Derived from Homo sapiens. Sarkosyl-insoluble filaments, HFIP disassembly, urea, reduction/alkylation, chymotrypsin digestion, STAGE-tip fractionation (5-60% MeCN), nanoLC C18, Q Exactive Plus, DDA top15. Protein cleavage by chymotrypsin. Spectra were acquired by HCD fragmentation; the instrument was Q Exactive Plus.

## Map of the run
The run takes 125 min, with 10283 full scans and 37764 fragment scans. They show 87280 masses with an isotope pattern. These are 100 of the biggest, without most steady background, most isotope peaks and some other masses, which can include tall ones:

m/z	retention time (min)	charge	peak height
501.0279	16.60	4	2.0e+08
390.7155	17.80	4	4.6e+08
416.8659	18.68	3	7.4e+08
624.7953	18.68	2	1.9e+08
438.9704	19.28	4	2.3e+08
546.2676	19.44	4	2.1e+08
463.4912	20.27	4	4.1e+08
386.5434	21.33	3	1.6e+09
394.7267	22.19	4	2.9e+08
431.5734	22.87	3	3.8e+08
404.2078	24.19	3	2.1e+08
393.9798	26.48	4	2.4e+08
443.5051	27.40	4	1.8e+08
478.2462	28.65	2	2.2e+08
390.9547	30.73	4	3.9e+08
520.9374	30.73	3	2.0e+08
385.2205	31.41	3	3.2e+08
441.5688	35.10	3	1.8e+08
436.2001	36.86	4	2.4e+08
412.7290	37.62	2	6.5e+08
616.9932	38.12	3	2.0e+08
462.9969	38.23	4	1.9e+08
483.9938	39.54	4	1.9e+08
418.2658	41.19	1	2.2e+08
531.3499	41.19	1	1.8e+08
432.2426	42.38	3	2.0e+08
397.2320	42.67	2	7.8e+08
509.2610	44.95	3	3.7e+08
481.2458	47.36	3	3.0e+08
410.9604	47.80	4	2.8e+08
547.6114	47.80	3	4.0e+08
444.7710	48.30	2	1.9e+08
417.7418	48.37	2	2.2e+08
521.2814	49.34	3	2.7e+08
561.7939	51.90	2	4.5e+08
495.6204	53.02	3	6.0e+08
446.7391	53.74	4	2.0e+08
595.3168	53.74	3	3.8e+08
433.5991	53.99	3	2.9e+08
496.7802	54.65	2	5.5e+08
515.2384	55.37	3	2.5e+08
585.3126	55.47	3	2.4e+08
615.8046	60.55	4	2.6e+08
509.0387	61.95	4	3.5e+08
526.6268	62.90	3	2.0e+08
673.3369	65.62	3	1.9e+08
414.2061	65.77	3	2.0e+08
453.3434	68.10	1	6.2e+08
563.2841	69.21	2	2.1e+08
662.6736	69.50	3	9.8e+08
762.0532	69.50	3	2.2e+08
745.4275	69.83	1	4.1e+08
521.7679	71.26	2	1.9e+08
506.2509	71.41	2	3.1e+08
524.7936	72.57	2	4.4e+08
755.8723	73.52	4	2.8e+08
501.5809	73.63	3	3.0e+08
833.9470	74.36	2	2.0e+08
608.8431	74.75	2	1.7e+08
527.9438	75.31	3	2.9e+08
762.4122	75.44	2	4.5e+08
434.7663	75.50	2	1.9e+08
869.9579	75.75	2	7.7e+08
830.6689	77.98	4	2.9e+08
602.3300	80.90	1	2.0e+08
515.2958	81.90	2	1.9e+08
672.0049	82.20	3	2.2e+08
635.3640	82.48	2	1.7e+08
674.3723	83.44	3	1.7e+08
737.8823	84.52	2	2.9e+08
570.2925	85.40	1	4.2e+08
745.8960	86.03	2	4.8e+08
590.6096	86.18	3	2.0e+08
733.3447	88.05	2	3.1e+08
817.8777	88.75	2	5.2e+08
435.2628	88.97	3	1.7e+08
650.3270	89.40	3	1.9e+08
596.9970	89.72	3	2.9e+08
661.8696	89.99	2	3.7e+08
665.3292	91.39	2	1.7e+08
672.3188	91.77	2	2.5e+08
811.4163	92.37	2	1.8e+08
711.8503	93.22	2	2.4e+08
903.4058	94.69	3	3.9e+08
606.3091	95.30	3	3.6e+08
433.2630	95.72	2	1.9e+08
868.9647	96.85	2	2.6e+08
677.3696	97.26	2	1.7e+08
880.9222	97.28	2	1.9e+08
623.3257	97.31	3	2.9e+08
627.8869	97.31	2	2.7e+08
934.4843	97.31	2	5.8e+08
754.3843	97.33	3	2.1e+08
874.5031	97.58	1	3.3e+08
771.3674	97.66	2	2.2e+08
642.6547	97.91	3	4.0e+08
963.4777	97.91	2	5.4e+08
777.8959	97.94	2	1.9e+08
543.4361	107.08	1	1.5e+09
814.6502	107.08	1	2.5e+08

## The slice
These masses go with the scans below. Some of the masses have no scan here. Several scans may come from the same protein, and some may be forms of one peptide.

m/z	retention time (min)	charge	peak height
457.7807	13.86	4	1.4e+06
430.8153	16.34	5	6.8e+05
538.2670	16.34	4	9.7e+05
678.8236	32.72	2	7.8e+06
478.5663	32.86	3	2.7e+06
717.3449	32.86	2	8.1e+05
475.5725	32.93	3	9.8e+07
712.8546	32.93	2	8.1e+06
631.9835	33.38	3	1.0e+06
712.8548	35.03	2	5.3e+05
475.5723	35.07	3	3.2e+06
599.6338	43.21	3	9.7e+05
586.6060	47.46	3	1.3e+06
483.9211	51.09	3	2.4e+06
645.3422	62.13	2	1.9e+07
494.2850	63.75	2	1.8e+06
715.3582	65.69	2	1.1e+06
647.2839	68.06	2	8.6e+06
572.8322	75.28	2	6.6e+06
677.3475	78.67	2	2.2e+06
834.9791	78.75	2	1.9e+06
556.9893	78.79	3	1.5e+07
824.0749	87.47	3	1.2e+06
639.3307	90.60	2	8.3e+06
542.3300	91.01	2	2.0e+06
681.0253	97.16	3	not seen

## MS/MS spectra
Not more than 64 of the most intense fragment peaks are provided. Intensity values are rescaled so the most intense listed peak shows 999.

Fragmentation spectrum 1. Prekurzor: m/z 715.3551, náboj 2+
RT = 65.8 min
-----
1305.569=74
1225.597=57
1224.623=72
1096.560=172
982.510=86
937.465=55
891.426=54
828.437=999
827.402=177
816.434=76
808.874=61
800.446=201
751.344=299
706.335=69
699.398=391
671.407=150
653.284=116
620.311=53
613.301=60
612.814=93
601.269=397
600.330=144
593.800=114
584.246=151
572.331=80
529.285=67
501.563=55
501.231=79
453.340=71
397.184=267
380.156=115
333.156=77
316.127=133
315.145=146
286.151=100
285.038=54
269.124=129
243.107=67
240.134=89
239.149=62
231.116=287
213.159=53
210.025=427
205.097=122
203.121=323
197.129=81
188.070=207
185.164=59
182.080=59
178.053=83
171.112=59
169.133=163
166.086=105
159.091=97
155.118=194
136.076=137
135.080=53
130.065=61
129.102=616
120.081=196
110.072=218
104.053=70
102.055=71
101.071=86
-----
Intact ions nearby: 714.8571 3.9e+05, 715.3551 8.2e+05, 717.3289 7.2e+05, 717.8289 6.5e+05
Suggested sequence: VRC(cam)IAVEPGNQW via the M+1 peak
Conf.: firm, 99%
From: Pleiotropic regulator 1 (PLRG1, O43660)
Explained peaks:
| m/z | ion |
|---|---|
| 101.07 | immonium Q |
| 102.06 | immonium E |
| 159.09 | immonium W |
| 205.10 | y1 |
| 239.15 | b2-NH3 |
| 269.12 | int PGN |
| 315.15 | y2-H2O |
| 316.13 | y2-NH3 |
| 333.16 | y2 |
| 397.18 | int PGNQ |
| 529.29 | b4 |
| 572.33 | a5 |
| 584.25 | y5-NH3 |
| 600.33 | b5 |
| 601.27 | y5 |
| 612.81 | b11++ |
| 671.41 | a6 |
| 699.40 | b6 |
| 706.34 | precursor-NH3++ |
| 800.45 | a7 |
| 828.44 | b7 |
| 982.51 | b9 |
| 1096.56 | b10 |
| 1224.62 | b11 |

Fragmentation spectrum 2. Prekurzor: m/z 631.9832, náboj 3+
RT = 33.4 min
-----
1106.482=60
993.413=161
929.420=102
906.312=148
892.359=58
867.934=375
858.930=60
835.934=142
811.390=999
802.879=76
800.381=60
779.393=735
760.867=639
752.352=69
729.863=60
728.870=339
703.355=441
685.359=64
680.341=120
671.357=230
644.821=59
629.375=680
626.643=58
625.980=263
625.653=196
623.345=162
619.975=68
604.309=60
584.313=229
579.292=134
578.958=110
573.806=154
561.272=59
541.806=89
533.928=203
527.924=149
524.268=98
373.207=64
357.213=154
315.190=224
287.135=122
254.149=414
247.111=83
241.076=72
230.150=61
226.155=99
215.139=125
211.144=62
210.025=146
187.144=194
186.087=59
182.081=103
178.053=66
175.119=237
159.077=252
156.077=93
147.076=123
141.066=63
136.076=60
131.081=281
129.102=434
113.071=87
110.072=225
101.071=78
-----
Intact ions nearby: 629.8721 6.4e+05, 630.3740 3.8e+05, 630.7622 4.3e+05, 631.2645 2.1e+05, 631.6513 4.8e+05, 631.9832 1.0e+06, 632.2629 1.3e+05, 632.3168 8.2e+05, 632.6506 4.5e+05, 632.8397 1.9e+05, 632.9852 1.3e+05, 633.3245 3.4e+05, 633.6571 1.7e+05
Suggested sequence: RAQLDTKTDSTGTHSLY
Conf.: speculative, 35%
From: Signal-induced proliferation-associated 1-like protein 1 (SIPA1L1, O43166) (or a close relative), if the peptide is right
Explained peaks:
| m/z | ion |
|---|---|
| 101.07 | immonium Q |
| 110.07 | immonium H |
| 136.08 | immonium Y |
| 182.08 | y1 |
| 584.31 | b5 |
| 625.98 | precursor-H2O+++ |
| 685.36 | b6 |
| 760.87 | y14-H2O++ |
| 800.38 | b15++ |

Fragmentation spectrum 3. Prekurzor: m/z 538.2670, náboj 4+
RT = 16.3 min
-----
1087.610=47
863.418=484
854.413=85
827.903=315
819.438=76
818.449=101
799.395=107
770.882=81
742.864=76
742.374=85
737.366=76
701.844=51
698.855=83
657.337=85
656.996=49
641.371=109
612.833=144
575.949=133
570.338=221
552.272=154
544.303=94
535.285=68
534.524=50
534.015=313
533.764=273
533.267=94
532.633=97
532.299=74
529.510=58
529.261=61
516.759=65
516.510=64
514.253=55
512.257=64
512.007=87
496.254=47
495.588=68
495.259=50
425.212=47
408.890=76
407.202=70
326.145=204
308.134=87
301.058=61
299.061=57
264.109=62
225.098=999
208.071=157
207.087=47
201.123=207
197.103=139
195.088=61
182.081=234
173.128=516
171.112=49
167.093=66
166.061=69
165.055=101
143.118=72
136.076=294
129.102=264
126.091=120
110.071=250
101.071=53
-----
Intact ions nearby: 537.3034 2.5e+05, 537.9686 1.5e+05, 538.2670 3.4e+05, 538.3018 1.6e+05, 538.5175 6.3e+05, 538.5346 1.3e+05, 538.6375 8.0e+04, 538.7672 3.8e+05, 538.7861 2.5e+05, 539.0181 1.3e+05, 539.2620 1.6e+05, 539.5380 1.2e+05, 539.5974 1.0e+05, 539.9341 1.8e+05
Suggested sequence: SHTVAGGGSGDHSHQVRVKAY
Conf.: firm, 99%
From: Protein kinase C iota type (PRKCI, P41743)
Explained peaks:
| m/z | ion |
|---|---|
| 101.07 | immonium Q |
| 110.07 | immonium H |
| 136.08 | immonium Y |
| 143.12 | int VA-CO |
| 171.11 | int VA |
| 173.13 | int TV-CO |
| 182.08 | y1 |
| 197.10 | a2 |
| 201.12 | int TV |
| 207.09 | b2-H2O |
| 225.10 | b2 |
| 308.13 | b3-H2O |
| 326.15 | b3 |
| 407.20 | b4-H2O |
| 408.89 | y10+++ |
| 425.21 | b4 |
| 496.25 | b5 |
| 514.25 | y14+++ |
| 516.51 | y20++++ |
| 516.76 | y20++++ iso1 |
| 533.27 | y15+++ |
| 533.76 | precursor-H2O++++ |
| 534.02 | precursor-NH3++++ |
| 544.30 | y9++ |
| 552.27 | y16+++ |
| 575.95 | y17+++ |
| 612.83 | y10++ |
| 657.00 | b20+++ |
| 698.86 | y12++ |
| 742.37 | y13++ |
| 770.88 | y14++ |
| 799.40 | y15++ |
| 827.90 | y16++ |
| 854.41 | y17-H2O++ |
| 863.42 | y17++ |
| 1087.61 | y9 |

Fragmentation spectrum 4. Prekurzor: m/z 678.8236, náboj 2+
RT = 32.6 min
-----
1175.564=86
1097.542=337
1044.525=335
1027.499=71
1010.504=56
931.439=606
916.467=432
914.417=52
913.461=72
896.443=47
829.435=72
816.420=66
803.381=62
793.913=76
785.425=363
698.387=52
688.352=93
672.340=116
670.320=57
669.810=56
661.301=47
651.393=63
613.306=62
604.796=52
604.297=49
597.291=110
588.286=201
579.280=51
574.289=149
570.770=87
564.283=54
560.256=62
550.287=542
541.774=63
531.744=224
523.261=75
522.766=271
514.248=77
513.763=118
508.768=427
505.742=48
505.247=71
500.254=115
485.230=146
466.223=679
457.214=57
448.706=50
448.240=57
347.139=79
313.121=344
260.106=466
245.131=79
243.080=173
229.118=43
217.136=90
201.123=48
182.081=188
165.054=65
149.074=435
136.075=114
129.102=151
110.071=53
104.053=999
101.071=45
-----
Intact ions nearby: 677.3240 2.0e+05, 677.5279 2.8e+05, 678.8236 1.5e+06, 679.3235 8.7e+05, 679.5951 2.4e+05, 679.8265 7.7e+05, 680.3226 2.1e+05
Suggested sequence: no confident match

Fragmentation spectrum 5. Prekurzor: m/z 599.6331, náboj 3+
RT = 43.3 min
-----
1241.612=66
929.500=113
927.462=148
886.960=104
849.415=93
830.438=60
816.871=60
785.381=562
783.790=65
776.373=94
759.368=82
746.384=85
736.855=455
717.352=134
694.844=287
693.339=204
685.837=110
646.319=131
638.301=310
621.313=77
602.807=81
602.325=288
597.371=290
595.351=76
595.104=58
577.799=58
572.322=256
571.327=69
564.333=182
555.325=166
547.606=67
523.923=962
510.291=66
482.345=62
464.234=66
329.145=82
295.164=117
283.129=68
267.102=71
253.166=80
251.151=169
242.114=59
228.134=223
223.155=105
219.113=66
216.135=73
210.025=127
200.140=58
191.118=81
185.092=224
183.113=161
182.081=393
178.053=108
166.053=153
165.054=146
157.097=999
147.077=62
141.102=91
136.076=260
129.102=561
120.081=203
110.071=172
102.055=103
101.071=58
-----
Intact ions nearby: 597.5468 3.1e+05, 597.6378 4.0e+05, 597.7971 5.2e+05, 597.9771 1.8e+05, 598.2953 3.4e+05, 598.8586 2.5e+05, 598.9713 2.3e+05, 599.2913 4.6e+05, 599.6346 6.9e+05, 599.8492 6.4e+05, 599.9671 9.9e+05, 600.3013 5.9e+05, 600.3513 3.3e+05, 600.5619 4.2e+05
Suggested sequence: VGAPSGSSGGIC(cam)EKSKLY
Conf.: firm, 99%
From: Disintegrin and metalloproteinase domain-containing protein 10 (ADAM10, O14672)
Explained peaks:
| m/z | ion |
|---|---|
| 102.06 | immonium E |
| 129.10 | a2 |
| 136.08 | immonium Y |
| 157.10 | b2 |
| 182.08 | y1 |
| 185.09 | int PS |
| 200.14 | a3 |
| 216.14 | int KS |
| 228.13 | b3 |
| 242.11 | int PSG |
| 295.16 | y2 |
| 329.15 | int PSGS |
| 464.23 | y7++ |
| 510.29 | y4 |
| 523.92 | y15+++ |
| 547.61 | y16+++ |
| 577.80 | y10++ |
| 621.31 | y11++ |
| 693.34 | y13++ |
| 736.86 | y14++ |
| 776.37 | y15-H2O++ |
| 785.38 | y15++ |
| 849.42 | y17++ |
| 927.46 | y7 |
| 1241.61 | y11 |

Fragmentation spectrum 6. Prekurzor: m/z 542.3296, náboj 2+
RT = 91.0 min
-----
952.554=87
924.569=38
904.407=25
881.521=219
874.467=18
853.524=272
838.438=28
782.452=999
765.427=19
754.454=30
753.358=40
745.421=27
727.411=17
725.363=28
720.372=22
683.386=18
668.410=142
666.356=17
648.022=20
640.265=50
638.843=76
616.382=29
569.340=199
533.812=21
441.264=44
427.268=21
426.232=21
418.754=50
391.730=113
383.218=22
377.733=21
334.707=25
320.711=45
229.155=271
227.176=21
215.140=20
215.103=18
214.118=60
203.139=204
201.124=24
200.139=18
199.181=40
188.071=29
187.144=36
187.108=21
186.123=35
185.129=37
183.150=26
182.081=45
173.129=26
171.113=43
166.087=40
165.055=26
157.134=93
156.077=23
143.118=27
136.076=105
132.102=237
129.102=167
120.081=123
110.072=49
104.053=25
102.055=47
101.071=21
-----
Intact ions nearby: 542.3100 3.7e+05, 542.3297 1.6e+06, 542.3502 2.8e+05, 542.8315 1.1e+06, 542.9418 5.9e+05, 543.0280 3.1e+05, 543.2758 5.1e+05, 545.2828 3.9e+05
Suggested sequence: LRALDVNVAL
Conf.: firm, 99%
From: Retinol-binding protein 1 (RBP1, P09455)
Explained peaks:
| m/z | ion |
|---|---|
| 132.10 | y1 |
| 143.12 | int VA-CO |
| 171.11 | int VA |
| 185.13 | y2-H2O |
| 186.12 | int VN-CO |
| 187.11 | int DV-CO |
| 203.14 | y2 |
| 214.12 | int VN |
| 215.10 | int DV |
| 334.71 | b6++ |
| 383.22 | b7-NH3++ |
| 391.73 | b7++ |
| 441.26 | b8++ |
| 533.81 | precursor-NH3++ |
| 569.34 | b5 |
| 668.41 | b6 |
| 754.45 | a7 |
| 765.43 | b7-NH3 |
| 782.45 | b7 |
| 853.52 | a8 |
| 881.52 | b8 |
| 924.57 | a9 |
| 952.55 | b9 |

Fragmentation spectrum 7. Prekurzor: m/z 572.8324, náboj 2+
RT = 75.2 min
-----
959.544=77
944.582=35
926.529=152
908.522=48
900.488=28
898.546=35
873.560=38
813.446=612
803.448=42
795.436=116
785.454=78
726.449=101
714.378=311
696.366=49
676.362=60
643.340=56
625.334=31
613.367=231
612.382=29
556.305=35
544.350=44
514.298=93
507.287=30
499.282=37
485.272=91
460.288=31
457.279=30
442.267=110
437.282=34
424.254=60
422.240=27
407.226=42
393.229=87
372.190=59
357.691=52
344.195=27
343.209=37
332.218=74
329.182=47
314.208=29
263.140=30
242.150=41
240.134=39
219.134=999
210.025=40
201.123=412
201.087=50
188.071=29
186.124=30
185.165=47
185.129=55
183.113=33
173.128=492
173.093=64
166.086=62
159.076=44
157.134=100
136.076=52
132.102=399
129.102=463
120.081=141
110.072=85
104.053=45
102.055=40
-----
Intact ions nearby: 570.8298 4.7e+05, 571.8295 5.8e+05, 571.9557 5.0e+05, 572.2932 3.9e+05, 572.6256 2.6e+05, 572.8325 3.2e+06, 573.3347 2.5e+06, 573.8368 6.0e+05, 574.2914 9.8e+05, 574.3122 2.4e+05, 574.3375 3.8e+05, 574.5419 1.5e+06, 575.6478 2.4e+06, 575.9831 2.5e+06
Suggested sequence: AEKLGGSAVISL
Conf.: firm, 99%
From: Cofilin-1 (CFL1, P23528)
Explained peaks:
| m/z | ion |
|---|---|
| 102.06 | immonium E |
| 132.10 | y1 |
| 159.08 | int SA |
| 173.09 | a2 |
| 201.09 | b2 |
| 201.12 | y2-H2O |
| 219.13 | y2 |
| 314.21 | y3-H2O |
| 329.18 | b3 |
| 332.22 | y3 |
| 357.69 | b8++ |
| 407.23 | b9++ |
| 424.25 | b4-H2O |
| 442.27 | b4 |
| 499.28 | b5 |
| 507.29 | b11++ |
| 556.31 | b6 |
| 625.33 | b7-H2O |
| 643.34 | b7 |
| 696.37 | b8-H2O |
| 714.38 | b8 |
| 785.45 | a9 |
| 795.44 | b9-H2O |
| 813.45 | b9 |
| 908.52 | b10-H2O |
| 926.53 | b10 |
| 944.58 | y10 |

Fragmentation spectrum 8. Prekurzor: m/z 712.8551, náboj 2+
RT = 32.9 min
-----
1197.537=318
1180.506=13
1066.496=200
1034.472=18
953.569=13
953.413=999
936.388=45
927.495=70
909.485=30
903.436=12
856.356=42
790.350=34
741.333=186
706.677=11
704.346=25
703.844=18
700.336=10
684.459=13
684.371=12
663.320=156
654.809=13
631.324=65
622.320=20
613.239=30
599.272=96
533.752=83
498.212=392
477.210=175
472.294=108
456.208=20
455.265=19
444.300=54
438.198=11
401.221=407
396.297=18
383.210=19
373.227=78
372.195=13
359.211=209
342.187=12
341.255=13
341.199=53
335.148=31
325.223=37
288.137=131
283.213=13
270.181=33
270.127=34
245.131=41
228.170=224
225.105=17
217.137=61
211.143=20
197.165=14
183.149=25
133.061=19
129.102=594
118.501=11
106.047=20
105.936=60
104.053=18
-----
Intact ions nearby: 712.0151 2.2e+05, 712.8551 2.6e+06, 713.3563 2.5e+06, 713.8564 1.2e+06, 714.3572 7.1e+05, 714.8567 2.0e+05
Suggested sequence: VKMLPDKDC(cam)RY
Conf.: firm, 99%
From: Cofilin-1 (CFL1, P23528)
Explained peaks:
| m/z | ion |
|---|---|
| 104.05 | immonium M |
| 211.14 | b2-NH3 |
| 217.14 | int ML-CO |
| 228.17 | b2 |
| 245.13 | int ML |
| 341.20 | b3-H2O |
| 342.19 | b3-NH3 |
| 359.21 | b3 |
| 373.23 | int KML |
| 444.30 | a4 |
| 455.27 | b4-NH3 |
| 456.21 | int PDKD |
| 472.29 | b4 |
| 477.21 | y7++ |
| 498.21 | y3 |
| 533.75 | y8++ |
| 599.27 | y9++ |
| 613.24 | y4 |
| 622.32 | b10++ |
| 654.81 | y10-NH3++ |
| 663.32 | y10++ |
| 684.37 | b6 |
| 703.84 | precursor-H2O++ |
| 704.35 | precursor-NH3++ |
| 741.33 | y5 |
| 856.36 | y6 |
| 909.49 | b8-H2O |
| 927.50 | b8 |
| 936.39 | y7-NH3 |
| 953.41 | y7 |
| 1066.50 | y8 |
| 1180.51 | y9-NH3 |
| 1197.54 | y9 |

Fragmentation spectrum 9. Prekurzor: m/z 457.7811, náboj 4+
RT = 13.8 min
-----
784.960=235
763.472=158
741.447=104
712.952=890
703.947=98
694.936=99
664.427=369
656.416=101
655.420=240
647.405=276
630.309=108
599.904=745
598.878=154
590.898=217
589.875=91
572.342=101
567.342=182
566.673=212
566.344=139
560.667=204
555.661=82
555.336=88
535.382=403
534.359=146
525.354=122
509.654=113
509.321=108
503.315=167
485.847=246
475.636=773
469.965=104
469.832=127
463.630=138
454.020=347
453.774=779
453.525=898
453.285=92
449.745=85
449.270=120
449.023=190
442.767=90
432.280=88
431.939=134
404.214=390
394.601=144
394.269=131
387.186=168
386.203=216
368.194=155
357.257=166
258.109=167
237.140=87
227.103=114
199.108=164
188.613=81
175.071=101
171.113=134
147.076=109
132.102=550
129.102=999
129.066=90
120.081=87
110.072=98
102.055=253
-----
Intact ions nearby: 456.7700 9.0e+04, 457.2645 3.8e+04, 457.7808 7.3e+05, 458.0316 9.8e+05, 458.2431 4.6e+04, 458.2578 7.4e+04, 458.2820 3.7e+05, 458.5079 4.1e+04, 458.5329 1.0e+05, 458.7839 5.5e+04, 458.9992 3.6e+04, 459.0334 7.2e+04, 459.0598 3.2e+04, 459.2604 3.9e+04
Suggested sequence: KSSTPEEVKKRKKAVL
Conf.: firm, 99%
From: Cofilin-1 (CFL1, P23528)
Explained peaks:
| m/z | ion |
|---|---|
| 102.06 | immonium E |
| 132.10 | y1 |
| 147.08 | int SS-CO |
| 171.11 | int AV |
| 175.07 | int SS |
| 199.11 | b2-NH3 |
| 227.10 | int PE |
| 357.26 | y9+++ |
| 386.20 | b4-H2O |
| 387.19 | b4-NH3 |
| 404.21 | b4 |
| 453.53 | precursor-NH3++++ |
| 453.77 | precursor-NH3++++ iso1 |
| 475.64 | y12+++ |
| 485.85 | y8++ |
| 509.32 | y13+++ |
| 509.65 | y13+++ iso1 |
| 535.38 | y9++ |
| 566.34 | b15+++ |
| 567.34 | y15+++ |
| 590.90 | y10-H2O++ |
| 599.90 | y10++ |
| 630.31 | b6 |
| 655.42 | y11-H2O++ |
| 664.43 | y11++ |
| 703.95 | y12-H2O++ |
| 712.95 | y12++ |
| 763.47 | y13++ |

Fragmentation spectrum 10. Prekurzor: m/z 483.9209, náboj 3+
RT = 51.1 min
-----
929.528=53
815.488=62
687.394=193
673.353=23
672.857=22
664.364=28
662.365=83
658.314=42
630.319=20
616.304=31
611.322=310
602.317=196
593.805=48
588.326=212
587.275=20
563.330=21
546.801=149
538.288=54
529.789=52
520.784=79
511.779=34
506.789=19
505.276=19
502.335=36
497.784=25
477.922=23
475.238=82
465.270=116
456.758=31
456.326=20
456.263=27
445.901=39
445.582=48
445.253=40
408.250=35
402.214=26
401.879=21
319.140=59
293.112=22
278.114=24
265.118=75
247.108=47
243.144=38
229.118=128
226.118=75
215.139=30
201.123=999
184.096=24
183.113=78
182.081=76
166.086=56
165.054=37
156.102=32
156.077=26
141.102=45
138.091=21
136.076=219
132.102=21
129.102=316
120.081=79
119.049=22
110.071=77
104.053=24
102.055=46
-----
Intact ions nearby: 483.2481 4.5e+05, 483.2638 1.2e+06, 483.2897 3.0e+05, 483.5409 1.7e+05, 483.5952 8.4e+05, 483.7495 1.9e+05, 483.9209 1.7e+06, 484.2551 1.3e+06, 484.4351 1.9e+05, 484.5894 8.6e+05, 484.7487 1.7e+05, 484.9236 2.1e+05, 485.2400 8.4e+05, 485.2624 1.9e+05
Suggested sequence: DLEYNKVIRHY
Conf.: firm, 99%
From: Pleiotropic regulator 1 (PLRG1, O43660)
Explained peaks:
| m/z | ion |
|---|---|
| 102.06 | immonium E |
| 110.07 | immonium H |
| 136.08 | immonium Y |
| 182.08 | y1 |
| 201.12 | a2 |
| 229.12 | b2 |
| 243.14 | int NK |
| 265.12 | int EY-CO |
| 278.11 | int YN |
| 293.11 | int EY |
| 319.14 | y2 |
| 408.25 | y6++ |
| 445.58 | y10+++ |
| 456.76 | y7-NH3++ |
| 465.27 | y7++ |
| 475.24 | y3 |
| 477.92 | precursor-H2O+++ |
| 505.28 | int YNKV |
| 538.29 | y8-NH3++ |
| 546.80 | y8++ |
| 588.33 | y4 |
| 602.32 | y9-H2O++ |
| 611.32 | y9++ |
| 687.39 | y5 |
| 815.49 | y6 |
| 929.53 | y7 |
Further peaks fit a co-eluting peptide: DIRDSAKC(cam)IRTL, 3+, precursor 483.26. Ions: y1 132.10, y4 502.34, b5 587.28, b6 658.31, y5 662.37

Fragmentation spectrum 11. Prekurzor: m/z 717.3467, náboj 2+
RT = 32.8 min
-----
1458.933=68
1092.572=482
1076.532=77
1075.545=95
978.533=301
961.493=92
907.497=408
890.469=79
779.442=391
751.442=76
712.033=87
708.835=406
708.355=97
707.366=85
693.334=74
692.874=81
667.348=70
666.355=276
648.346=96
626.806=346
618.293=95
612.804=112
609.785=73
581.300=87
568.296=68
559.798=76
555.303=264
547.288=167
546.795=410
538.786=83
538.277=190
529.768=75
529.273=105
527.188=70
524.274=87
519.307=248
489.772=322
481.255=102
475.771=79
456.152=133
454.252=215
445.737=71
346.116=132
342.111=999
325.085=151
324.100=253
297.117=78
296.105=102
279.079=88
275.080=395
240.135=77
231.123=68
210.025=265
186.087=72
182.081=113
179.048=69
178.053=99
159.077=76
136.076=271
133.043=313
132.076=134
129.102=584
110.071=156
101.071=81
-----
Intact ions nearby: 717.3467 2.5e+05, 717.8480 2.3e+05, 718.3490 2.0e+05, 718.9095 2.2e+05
Suggested sequence: TGIKHELQANC(cam)Y
Conf.: firm, 99%
From: Cofilin-1 (CFL1, P23528)
Explained peaks:
| m/z | ion |
|---|---|
| 101.07 | immonium Q |
| 110.07 | immonium H |
| 133.04 | immonium C(cam) |
| 136.08 | immonium Y |
| 159.08 | b2 |
| 182.08 | y1 |
| 186.09 | int AN |
| 275.08 | int NC(cam) |
| 324.10 | y2-H2O |
| 342.11 | y2 |
| 346.12 | int ANC(cam) |
| 445.74 | b8-NH3++ |
| 454.25 | b8++ |
| 456.15 | y3 |
| 481.26 | b9-NH3++ |
| 489.77 | b9++ |
| 519.31 | b5-H2O |
| 527.19 | y4 |
| 538.28 | b10-NH3++ |
| 546.80 | b10++ |
| 618.29 | b11-NH3++ |
| 626.81 | b11++ |
| 648.35 | b6-H2O |
| 666.36 | b6 |
| 708.84 | precursor-NH3++ |
| 751.44 | a7 |
| 779.44 | b7 |
| 890.47 | b8-NH3 |
| 907.50 | b8 |
| 961.49 | b9-NH3 |
| 978.53 | b9 |
| 1075.55 | b10-NH3 |
| 1092.57 | b10 |

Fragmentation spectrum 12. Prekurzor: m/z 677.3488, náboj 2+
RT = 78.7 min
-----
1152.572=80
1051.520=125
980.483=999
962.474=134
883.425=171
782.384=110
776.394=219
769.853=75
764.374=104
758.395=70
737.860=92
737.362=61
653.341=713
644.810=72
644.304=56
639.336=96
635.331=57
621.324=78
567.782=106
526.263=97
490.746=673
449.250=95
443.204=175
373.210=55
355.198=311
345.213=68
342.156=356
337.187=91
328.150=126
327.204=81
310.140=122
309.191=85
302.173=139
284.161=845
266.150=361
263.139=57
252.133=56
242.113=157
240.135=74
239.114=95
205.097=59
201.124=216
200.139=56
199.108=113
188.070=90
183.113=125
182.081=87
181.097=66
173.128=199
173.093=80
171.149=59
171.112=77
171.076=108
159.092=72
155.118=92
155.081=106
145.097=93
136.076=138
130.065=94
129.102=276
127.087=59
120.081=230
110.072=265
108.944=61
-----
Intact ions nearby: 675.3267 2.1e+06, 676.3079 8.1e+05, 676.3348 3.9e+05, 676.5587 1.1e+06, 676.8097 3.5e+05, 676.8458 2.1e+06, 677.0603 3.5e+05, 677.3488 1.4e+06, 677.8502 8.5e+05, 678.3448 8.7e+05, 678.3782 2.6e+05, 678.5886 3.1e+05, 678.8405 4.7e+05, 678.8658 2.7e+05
Suggested sequence: LSTAPTEPLTHW via the M+1 peak
Conf.: firm, 99%
From: Histone-arginine methyltransferase CARM1 (CARM1, Q86X55)
Explained peaks:
| m/z | ion |
|---|---|
| 110.07 | immonium H |
| 145.10 | int TA-CO |
| 155.08 | int TA-H2O |
| 159.09 | immonium W |
| 171.11 | int PT-CO |
| 173.09 | int TA |
| 173.13 | a2 |
| 181.10 | int PT-H2O |
| 183.11 | b2-H2O |
| 199.11 | int PT |
| 201.12 | b2 |
| 205.10 | y1 |
| 239.11 | int TH |
| 284.16 | b3-H2O |
| 302.17 | b3 |
| 310.14 | int PTE-H2O |
| 328.15 | int PTE |
| 342.16 | y2 |
| 345.21 | a4 |
| 355.20 | b4-H2O |
| 373.21 | b4 |
| 443.20 | y3 |
| 449.25 | int PLTH |
| 490.75 | y8++ |
| 526.26 | y9++ |
| 567.78 | y10-H2O++ |
| 635.33 | y5-H2O |
| 639.34 | int PTEPLT |
| 653.34 | y5 |
| 764.37 | y6-H2O |
| 782.38 | y6 |
| 883.43 | y7 |
| 962.47 | y8-H2O |
| 980.48 | y8 |
| 1051.52 | y9 |
| 1152.57 | y10 |

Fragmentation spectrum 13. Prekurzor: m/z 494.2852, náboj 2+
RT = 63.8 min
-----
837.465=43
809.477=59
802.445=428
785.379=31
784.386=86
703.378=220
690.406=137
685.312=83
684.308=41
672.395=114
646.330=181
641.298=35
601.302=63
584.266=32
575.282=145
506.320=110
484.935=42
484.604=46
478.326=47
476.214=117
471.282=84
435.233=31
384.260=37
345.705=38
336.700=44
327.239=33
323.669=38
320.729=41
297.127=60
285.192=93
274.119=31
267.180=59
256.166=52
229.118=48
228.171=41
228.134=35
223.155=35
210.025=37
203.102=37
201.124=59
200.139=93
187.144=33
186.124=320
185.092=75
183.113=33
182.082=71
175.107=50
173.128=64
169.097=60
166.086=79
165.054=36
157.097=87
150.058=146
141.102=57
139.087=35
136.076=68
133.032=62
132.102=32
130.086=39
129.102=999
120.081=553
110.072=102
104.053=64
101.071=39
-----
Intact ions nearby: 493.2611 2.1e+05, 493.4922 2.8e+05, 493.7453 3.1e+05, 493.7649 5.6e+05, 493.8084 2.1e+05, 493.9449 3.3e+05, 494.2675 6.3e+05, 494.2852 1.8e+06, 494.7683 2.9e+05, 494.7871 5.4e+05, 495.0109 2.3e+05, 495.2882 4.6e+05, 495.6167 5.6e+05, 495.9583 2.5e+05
Suggested sequence: unassigned

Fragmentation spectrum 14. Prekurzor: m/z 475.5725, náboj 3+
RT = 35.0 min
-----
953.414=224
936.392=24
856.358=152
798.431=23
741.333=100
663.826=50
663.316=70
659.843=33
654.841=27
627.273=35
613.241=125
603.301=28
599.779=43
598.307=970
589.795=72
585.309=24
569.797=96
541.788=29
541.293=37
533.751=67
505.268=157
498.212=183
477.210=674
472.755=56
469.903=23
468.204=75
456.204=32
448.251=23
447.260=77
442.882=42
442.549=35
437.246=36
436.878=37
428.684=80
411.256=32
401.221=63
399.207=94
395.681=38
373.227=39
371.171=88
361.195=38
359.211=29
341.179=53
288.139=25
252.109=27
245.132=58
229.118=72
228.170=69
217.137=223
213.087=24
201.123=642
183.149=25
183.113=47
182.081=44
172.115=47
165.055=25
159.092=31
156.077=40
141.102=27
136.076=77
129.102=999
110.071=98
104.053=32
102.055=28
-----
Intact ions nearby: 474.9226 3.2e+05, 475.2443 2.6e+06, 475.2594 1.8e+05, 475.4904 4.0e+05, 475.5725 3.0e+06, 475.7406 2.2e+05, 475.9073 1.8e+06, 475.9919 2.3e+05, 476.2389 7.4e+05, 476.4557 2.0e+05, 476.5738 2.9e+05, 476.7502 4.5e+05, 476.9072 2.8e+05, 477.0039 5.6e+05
Same neutral mass as scan 8, in a different charge state, but 2 min later. The peaks in common include scan 8's y3, y4, y5, y6, y7, y7++, y8++ and y10++.
Suggested sequence: VKMLPDKDC(cam)RY
Conf.: firm, 99%
From: Cofilin-1 (CFL1, P23528)
Explained peaks:
| m/z | ion |
|---|---|
| 104.05 | immonium M |
| 136.08 | immonium Y |
| 182.08 | y1 |
| 228.17 | b2 |
| 341.18 | int PDK |
| 359.21 | b3 |
| 371.17 | y5++ |
| 373.23 | int KML |
| 428.68 | y6++ |
| 442.55 | y10+++ |
| 442.88 | y10+++ iso1 |
| 468.20 | y7-H2O++ |
| 477.21 | y7++ |
| 498.21 | y3 |
| 533.75 | y8++ |
| 613.24 | y4 |
| 663.32 | y10++ |
| 741.33 | y5 |
| 856.36 | y6 |
| 936.39 | y7-NH3 |
| 953.41 | y7 |

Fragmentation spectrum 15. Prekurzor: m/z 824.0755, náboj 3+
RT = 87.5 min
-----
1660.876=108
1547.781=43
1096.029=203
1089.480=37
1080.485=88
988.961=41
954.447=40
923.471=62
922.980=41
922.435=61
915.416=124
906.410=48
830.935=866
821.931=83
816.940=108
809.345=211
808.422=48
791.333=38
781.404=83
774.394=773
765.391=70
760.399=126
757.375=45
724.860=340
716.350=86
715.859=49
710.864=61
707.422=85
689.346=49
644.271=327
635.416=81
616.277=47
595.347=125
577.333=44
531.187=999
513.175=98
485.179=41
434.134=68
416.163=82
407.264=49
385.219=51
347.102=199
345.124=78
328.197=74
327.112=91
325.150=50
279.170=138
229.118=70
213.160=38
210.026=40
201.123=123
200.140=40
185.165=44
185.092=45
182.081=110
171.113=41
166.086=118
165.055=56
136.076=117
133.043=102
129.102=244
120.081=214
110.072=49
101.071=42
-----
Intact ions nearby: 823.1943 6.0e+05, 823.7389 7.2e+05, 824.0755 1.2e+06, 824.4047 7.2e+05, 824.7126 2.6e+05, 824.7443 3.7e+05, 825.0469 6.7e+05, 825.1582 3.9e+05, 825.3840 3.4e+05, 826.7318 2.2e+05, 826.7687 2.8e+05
Suggested sequence: KAQGPPKPNTDEGGAVLPSC(cam)ADLF via the M+1 peak
Conf.: good, 90%
From: Vacuolar protein sorting-associated protein 53 homolog (VPS53, Q5VIR6)
Explained peaks:
| m/z | ion |
|---|---|
| 101.07 | immonium Q |
| 120.08 | immonium F |
| 133.04 | immonium C(cam) |
| 166.09 | y1 |
| 171.11 | int AV |
| 185.09 | int PS |
| 185.17 | int VL-CO |
| 200.14 | b2 |
| 201.12 | int DL-CO |
| 213.16 | int VL |
| 229.12 | int DL |
| 279.17 | y2 |
| 327.11 | int PSC(cam)-H2O |
| 328.20 | b3 |
| 345.12 | int PSC(cam) |
| 347.10 | int C(cam)AD |
| 385.22 | b4 |
| 416.16 | int PSC(cam)A |
| 434.13 | int SC(cam)AD |
| 531.19 | int PSC(cam)AD |
| 644.27 | int PSC(cam)ADL |
| 689.35 | b14++ |
| 707.42 | b7 |
| 715.86 | b15-H2O++ |
| 716.35 | b15-NH3++ |
| 724.86 | b15++ |
| 765.39 | b16-H2O++ |
| 774.39 | b16++ |
| 791.33 | y7-H2O |
| 809.35 | y7 |
| 821.93 | b17-H2O++ |
| 830.94 | b17++ |
| 922.44 | y8 |
| 922.98 | b19++ |
| 1096.03 | b22++ |
| 1547.78 | b16 |
| 1660.88 | b17 |

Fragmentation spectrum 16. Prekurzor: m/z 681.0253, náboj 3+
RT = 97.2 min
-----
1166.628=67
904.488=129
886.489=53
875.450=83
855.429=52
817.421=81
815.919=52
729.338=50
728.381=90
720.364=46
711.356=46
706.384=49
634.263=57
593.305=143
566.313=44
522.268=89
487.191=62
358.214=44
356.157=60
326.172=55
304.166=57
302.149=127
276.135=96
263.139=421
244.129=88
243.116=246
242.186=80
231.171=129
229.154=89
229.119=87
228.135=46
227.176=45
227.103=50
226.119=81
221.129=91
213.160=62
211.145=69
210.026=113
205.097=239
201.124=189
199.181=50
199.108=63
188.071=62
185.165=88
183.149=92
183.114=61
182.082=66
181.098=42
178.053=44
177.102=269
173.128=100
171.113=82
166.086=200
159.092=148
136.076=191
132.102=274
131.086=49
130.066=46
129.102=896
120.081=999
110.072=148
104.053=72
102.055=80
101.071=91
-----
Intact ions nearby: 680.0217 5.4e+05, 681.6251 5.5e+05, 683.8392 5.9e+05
Suggested sequence: LKPSGNMFPTIGDVHLAPF
Conf.: good, 90%
From: Histone-arginine methyltransferase CARM1 (CARM1, Q86X55)
Explained peaks:
| m/z | ion |
|---|---|
| 104.05 | immonium M |
| 110.07 | immonium H |
| 120.08 | immonium F |
| 166.09 | y1 |
| 242.19 | b2 |
| 263.14 | y2 |
| 356.16 | int PSGN |
| 634.26 | int PSGNMF |
| 711.36 | b7-NH3 |
| 720.36 | b14-H2O++ |
| 728.38 | b7 |
| 855.43 | y8 |
| 875.45 | b8 |
| 1166.63 | y11 |

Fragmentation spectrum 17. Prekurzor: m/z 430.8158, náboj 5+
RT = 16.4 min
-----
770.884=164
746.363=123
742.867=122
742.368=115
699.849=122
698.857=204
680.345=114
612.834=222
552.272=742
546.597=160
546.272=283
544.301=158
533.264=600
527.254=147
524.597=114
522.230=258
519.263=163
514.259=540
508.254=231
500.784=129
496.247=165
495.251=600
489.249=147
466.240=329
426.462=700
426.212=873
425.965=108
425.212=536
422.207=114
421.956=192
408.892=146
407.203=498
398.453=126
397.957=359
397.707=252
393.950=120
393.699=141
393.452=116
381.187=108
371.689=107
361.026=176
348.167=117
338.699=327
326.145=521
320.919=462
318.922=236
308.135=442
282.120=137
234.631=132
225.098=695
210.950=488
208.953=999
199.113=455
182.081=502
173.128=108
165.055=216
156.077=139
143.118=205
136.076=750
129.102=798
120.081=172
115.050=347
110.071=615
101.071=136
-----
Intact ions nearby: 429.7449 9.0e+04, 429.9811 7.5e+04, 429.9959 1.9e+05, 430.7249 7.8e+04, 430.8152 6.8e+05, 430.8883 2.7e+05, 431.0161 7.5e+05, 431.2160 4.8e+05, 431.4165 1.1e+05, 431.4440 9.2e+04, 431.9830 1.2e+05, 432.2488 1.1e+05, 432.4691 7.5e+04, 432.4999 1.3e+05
The same neutral mass as scan 3, in a different charge state and at about the same time. The peaks in common include scan 3's y10++, y10+++, y12++, y13++, y14++, y14+++, y15+++ and y16+++.
Suggested sequence: SHTVAGGGSGDHSHQVRVKAY
Conf.: firm, 99%
From: Protein kinase C iota type (PRKCI, P41743)
Explained peaks:
| m/z | ion |
|---|---|
| 101.07 | immonium Q |
| 110.07 | immonium H |
| 115.05 | int GG |
| 136.08 | immonium Y |
| 182.08 | y1 |
| 225.10 | b2 |
| 308.14 | b3-H2O |
| 326.15 | b3 |
| 407.20 | b4-H2O |
| 408.89 | y10+++ |
| 425.21 | b4 |
| 466.24 | y12+++ |
| 495.25 | y13+++ |
| 496.25 | b5 |
| 500.78 | y8++ |
| 514.26 | y14+++ |
| 533.26 | y15+++ |
| 544.30 | y9++ |
| 552.27 | y16+++ |
| 612.83 | y10++ |
| 698.86 | y12++ |
| 742.37 | y13++ |
| 742.87 | y13++ iso1 |
| 770.88 | y14++ |

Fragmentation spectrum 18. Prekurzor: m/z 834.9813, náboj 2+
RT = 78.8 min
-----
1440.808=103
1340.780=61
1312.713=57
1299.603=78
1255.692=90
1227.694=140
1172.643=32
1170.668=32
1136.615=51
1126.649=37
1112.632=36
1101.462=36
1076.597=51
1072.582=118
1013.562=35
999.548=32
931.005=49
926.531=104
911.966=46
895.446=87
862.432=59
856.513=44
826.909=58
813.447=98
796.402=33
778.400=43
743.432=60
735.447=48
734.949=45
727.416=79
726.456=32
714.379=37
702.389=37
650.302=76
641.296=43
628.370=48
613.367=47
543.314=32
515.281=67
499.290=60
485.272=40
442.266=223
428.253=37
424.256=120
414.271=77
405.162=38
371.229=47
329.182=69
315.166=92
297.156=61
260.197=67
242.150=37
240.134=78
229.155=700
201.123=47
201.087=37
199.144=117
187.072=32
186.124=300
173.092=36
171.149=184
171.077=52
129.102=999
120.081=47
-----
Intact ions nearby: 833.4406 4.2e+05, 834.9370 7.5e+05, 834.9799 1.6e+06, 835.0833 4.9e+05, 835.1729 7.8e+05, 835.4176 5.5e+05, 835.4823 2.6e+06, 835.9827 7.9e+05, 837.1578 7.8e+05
Relative to scan 7, the neutral mass is about 524.30 Da heavier. The peaks in common include scan 7's b2, b3, b4, b5, b8, b9 and b10. Moved by the same mass: that scan's y2 to 743.43 (y7 here), y3 to 856.51 (y8 here).
Suggested sequence: AEKLGGSAVISLEGKPL
Conf.: firm, 99%
From: Cofilin-1 (CFL1, P23528)
Explained peaks:
| m/z | ion |
|---|---|
| 173.09 | a2 |
| 201.09 | b2 |
| 229.16 | y2 |
| 297.16 | int EGK-H2O |
| 315.17 | int EGK |
| 329.18 | b3 |
| 371.23 | int EKL |
| 414.27 | y4 |
| 424.26 | b4-H2O |
| 428.25 | int EKLG |
| 442.27 | b4 |
| 499.29 | b5 |
| 543.31 | y5 |
| 714.38 | b8 |
| 743.43 | y7 |
| 813.45 | b9 |
| 856.51 | y8 |
| 926.53 | b10 |
| 1013.56 | b11 |
| 1126.65 | b12 |
| 1170.67 | y12 |
| 1227.69 | y13 |
| 1255.69 | b13 |
| 1312.71 | b14 |
| 1340.78 | y14 |
| 1440.81 | b15 |

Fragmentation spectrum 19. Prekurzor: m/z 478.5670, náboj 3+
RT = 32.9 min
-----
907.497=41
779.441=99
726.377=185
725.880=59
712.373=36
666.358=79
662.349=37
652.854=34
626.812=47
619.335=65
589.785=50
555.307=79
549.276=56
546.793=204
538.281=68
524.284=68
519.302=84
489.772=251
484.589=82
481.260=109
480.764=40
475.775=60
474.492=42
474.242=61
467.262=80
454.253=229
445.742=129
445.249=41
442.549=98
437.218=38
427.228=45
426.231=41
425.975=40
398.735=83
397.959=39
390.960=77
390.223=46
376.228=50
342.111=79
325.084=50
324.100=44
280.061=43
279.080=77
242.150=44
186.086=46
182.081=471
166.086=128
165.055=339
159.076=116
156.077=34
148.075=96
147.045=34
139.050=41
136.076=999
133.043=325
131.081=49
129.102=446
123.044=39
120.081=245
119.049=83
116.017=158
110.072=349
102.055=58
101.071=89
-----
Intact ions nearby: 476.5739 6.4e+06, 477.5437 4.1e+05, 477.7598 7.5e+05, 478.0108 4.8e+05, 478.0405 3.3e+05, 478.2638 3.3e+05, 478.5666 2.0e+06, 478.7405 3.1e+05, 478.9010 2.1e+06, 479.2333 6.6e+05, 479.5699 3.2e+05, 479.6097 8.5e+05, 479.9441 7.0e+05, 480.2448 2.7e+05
The same neutral mass as scan 11, in a different charge state and at about the same time. The peaks in common include that scan's b7, b8, b8++, b9++, b10++, b11++, y1 and y2.
Suggested sequence: TGIKHELQANC(cam)Y
Conf.: firm, 99%
From: Cofilin-1 (CFL1, P23528)
Explained peaks:
| m/z | ion |
|---|---|
| 101.07 | immonium Q |
| 102.06 | immonium E |
| 110.07 | immonium H |
| 131.08 | a2 |
| 133.04 | immonium C(cam) |
| 136.08 | immonium Y |
| 159.08 | b2 |
| 182.08 | y1 |
| 186.09 | int AN |
| 242.15 | int LQ |
| 324.10 | y2-H2O |
| 342.11 | y2 |
| 390.22 | b7++ |
| 427.23 | int LQAN |
| 445.25 | b8-H2O++ |
| 445.74 | b8-NH3++ |
| 454.25 | b8++ |
| 480.76 | b9-H2O++ |
| 481.26 | b9-NH3++ |
| 489.77 | b9++ |
| 519.30 | b5-H2O |
| 538.28 | b10-NH3++ |
| 546.79 | b10++ |
| 626.81 | b11++ |
| 666.36 | b6 |
| 779.44 | b7 |
| 907.50 | b8 |

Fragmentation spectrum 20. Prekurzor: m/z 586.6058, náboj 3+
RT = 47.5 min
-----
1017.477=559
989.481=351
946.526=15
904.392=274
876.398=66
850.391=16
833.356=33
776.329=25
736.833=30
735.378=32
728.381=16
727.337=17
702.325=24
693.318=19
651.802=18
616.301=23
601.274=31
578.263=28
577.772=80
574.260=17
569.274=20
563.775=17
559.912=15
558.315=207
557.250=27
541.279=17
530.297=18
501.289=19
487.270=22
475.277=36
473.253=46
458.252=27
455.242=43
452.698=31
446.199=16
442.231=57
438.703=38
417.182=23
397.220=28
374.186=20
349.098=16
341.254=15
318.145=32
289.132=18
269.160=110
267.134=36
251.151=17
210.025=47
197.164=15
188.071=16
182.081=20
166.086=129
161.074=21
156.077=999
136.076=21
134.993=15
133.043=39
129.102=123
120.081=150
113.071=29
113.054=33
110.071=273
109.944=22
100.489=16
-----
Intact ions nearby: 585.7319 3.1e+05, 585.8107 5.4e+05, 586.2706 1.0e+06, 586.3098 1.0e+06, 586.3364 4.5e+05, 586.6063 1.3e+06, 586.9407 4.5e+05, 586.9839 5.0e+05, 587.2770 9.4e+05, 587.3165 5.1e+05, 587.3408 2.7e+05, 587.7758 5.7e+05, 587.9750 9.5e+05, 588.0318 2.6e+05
Suggested sequence: GMC(cam)KEGLRPGDTTSTF via the M+1 peak
Conf.: good, 90%
From: Protein kinase C iota type (PRKCI, P41743)
Explained peaks:
| m/z | ion |
|---|---|
| 120.08 | immonium F |
| 133.04 | immonium C(cam) |
| 161.07 | a2 |
| 166.09 | y1 |
| 267.13 | y2 |
| 349.10 | b3 |
| 601.27 | b11++ |
| 651.80 | b12++ |
| 693.32 | b13-H2O++ |
| 702.33 | b13++ |
| 736.83 | b14-H2O++ |
| 850.39 | y15++ |

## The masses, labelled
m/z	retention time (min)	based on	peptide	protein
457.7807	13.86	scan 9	KSSTPEEVKKRKKAVL	CFL1
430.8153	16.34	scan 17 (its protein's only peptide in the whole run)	SHTVAGGGSGDHSHQVRVKAY	PRKCI (rests on one peptide)
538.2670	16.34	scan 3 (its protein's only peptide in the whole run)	SHTVAGGGSGDHSHQVRVKAY	PRKCI (rests on one peptide)
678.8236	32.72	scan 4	not assigned	-
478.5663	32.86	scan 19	TGIKHELQANC(cam)Y	CFL1
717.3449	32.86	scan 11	TGIKHELQANC(cam)Y	CFL1
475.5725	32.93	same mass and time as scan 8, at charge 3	VKMLPDKDC(cam)RY	CFL1
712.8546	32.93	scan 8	VKMLPDKDC(cam)RY	CFL1
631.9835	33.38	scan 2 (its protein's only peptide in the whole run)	RAQLDTKTDSTGTHSLY (only a guess)	SIPA1L1 (or a close relative), if the peptide is right (rests on one peptide)
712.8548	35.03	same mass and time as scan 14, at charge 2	VKMLPDKDC(cam)RY	CFL1
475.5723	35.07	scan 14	VKMLPDKDC(cam)RY	CFL1
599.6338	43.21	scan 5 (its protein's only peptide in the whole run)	VGAPSGSSGGIC(cam)EKSKLY	ADAM10 (rests on one peptide)
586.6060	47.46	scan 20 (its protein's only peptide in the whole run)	GMC(cam)KEGLRPGDTTSTF via the M+1 peak	PRKCI (rests on one peptide)
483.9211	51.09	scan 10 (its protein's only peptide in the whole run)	DLEYNKVIRHY	PLRG1 (rests on one peptide)
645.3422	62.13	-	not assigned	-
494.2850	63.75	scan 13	not assigned	-
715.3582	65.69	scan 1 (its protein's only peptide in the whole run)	VRC(cam)IAVEPGNQW via the M+1 peak	PLRG1 (rests on one peptide)
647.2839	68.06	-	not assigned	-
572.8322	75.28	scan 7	AEKLGGSAVISL	CFL1
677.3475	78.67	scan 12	LSTAPTEPLTHW via the M+1 peak	CARM1
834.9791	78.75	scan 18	AEKLGGSAVISLEGKPL	CFL1
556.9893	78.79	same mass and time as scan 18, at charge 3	AEKLGGSAVISLEGKPL	CFL1
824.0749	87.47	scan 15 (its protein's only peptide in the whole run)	KAQGPPKPNTDEGGAVLPSC(cam)ADLF via the M+1 peak	VPS53 (rests on one peptide)
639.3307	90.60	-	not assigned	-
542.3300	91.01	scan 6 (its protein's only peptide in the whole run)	LRALDVNVAL	RBP1 (rests on one peptide)
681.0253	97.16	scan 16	LKPSGNMFPTIGDVHLAPF	CARM1

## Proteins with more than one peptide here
- Scans 1 and 10: 2 peptides of Pleiotropic regulator 1 (PLRG1, O43660). These scans cover residues 207-218 and 274-284 of its 514 residues.
- Scans 3, 17 and 20: 2 peptides of Protein kinase C iota type (PRKCI, P41743). These scans cover residues 11-31 and 398-413 of its 596 residues.
- Scans 7, 8, 9, 11, 14, 18 and 19: 5 peptides of Cofilin-1 (CFL1, P23528). These scans cover residues 22-37, 72-82, 129-140 and 150-166 of its 166 residues.
- Scans 12 and 16: 2 peptides of Histone-arginine methyltransferase CARM1 (CARM1, Q86X55). These scans cover residues 279-297 and 404-415 of its 608 residues.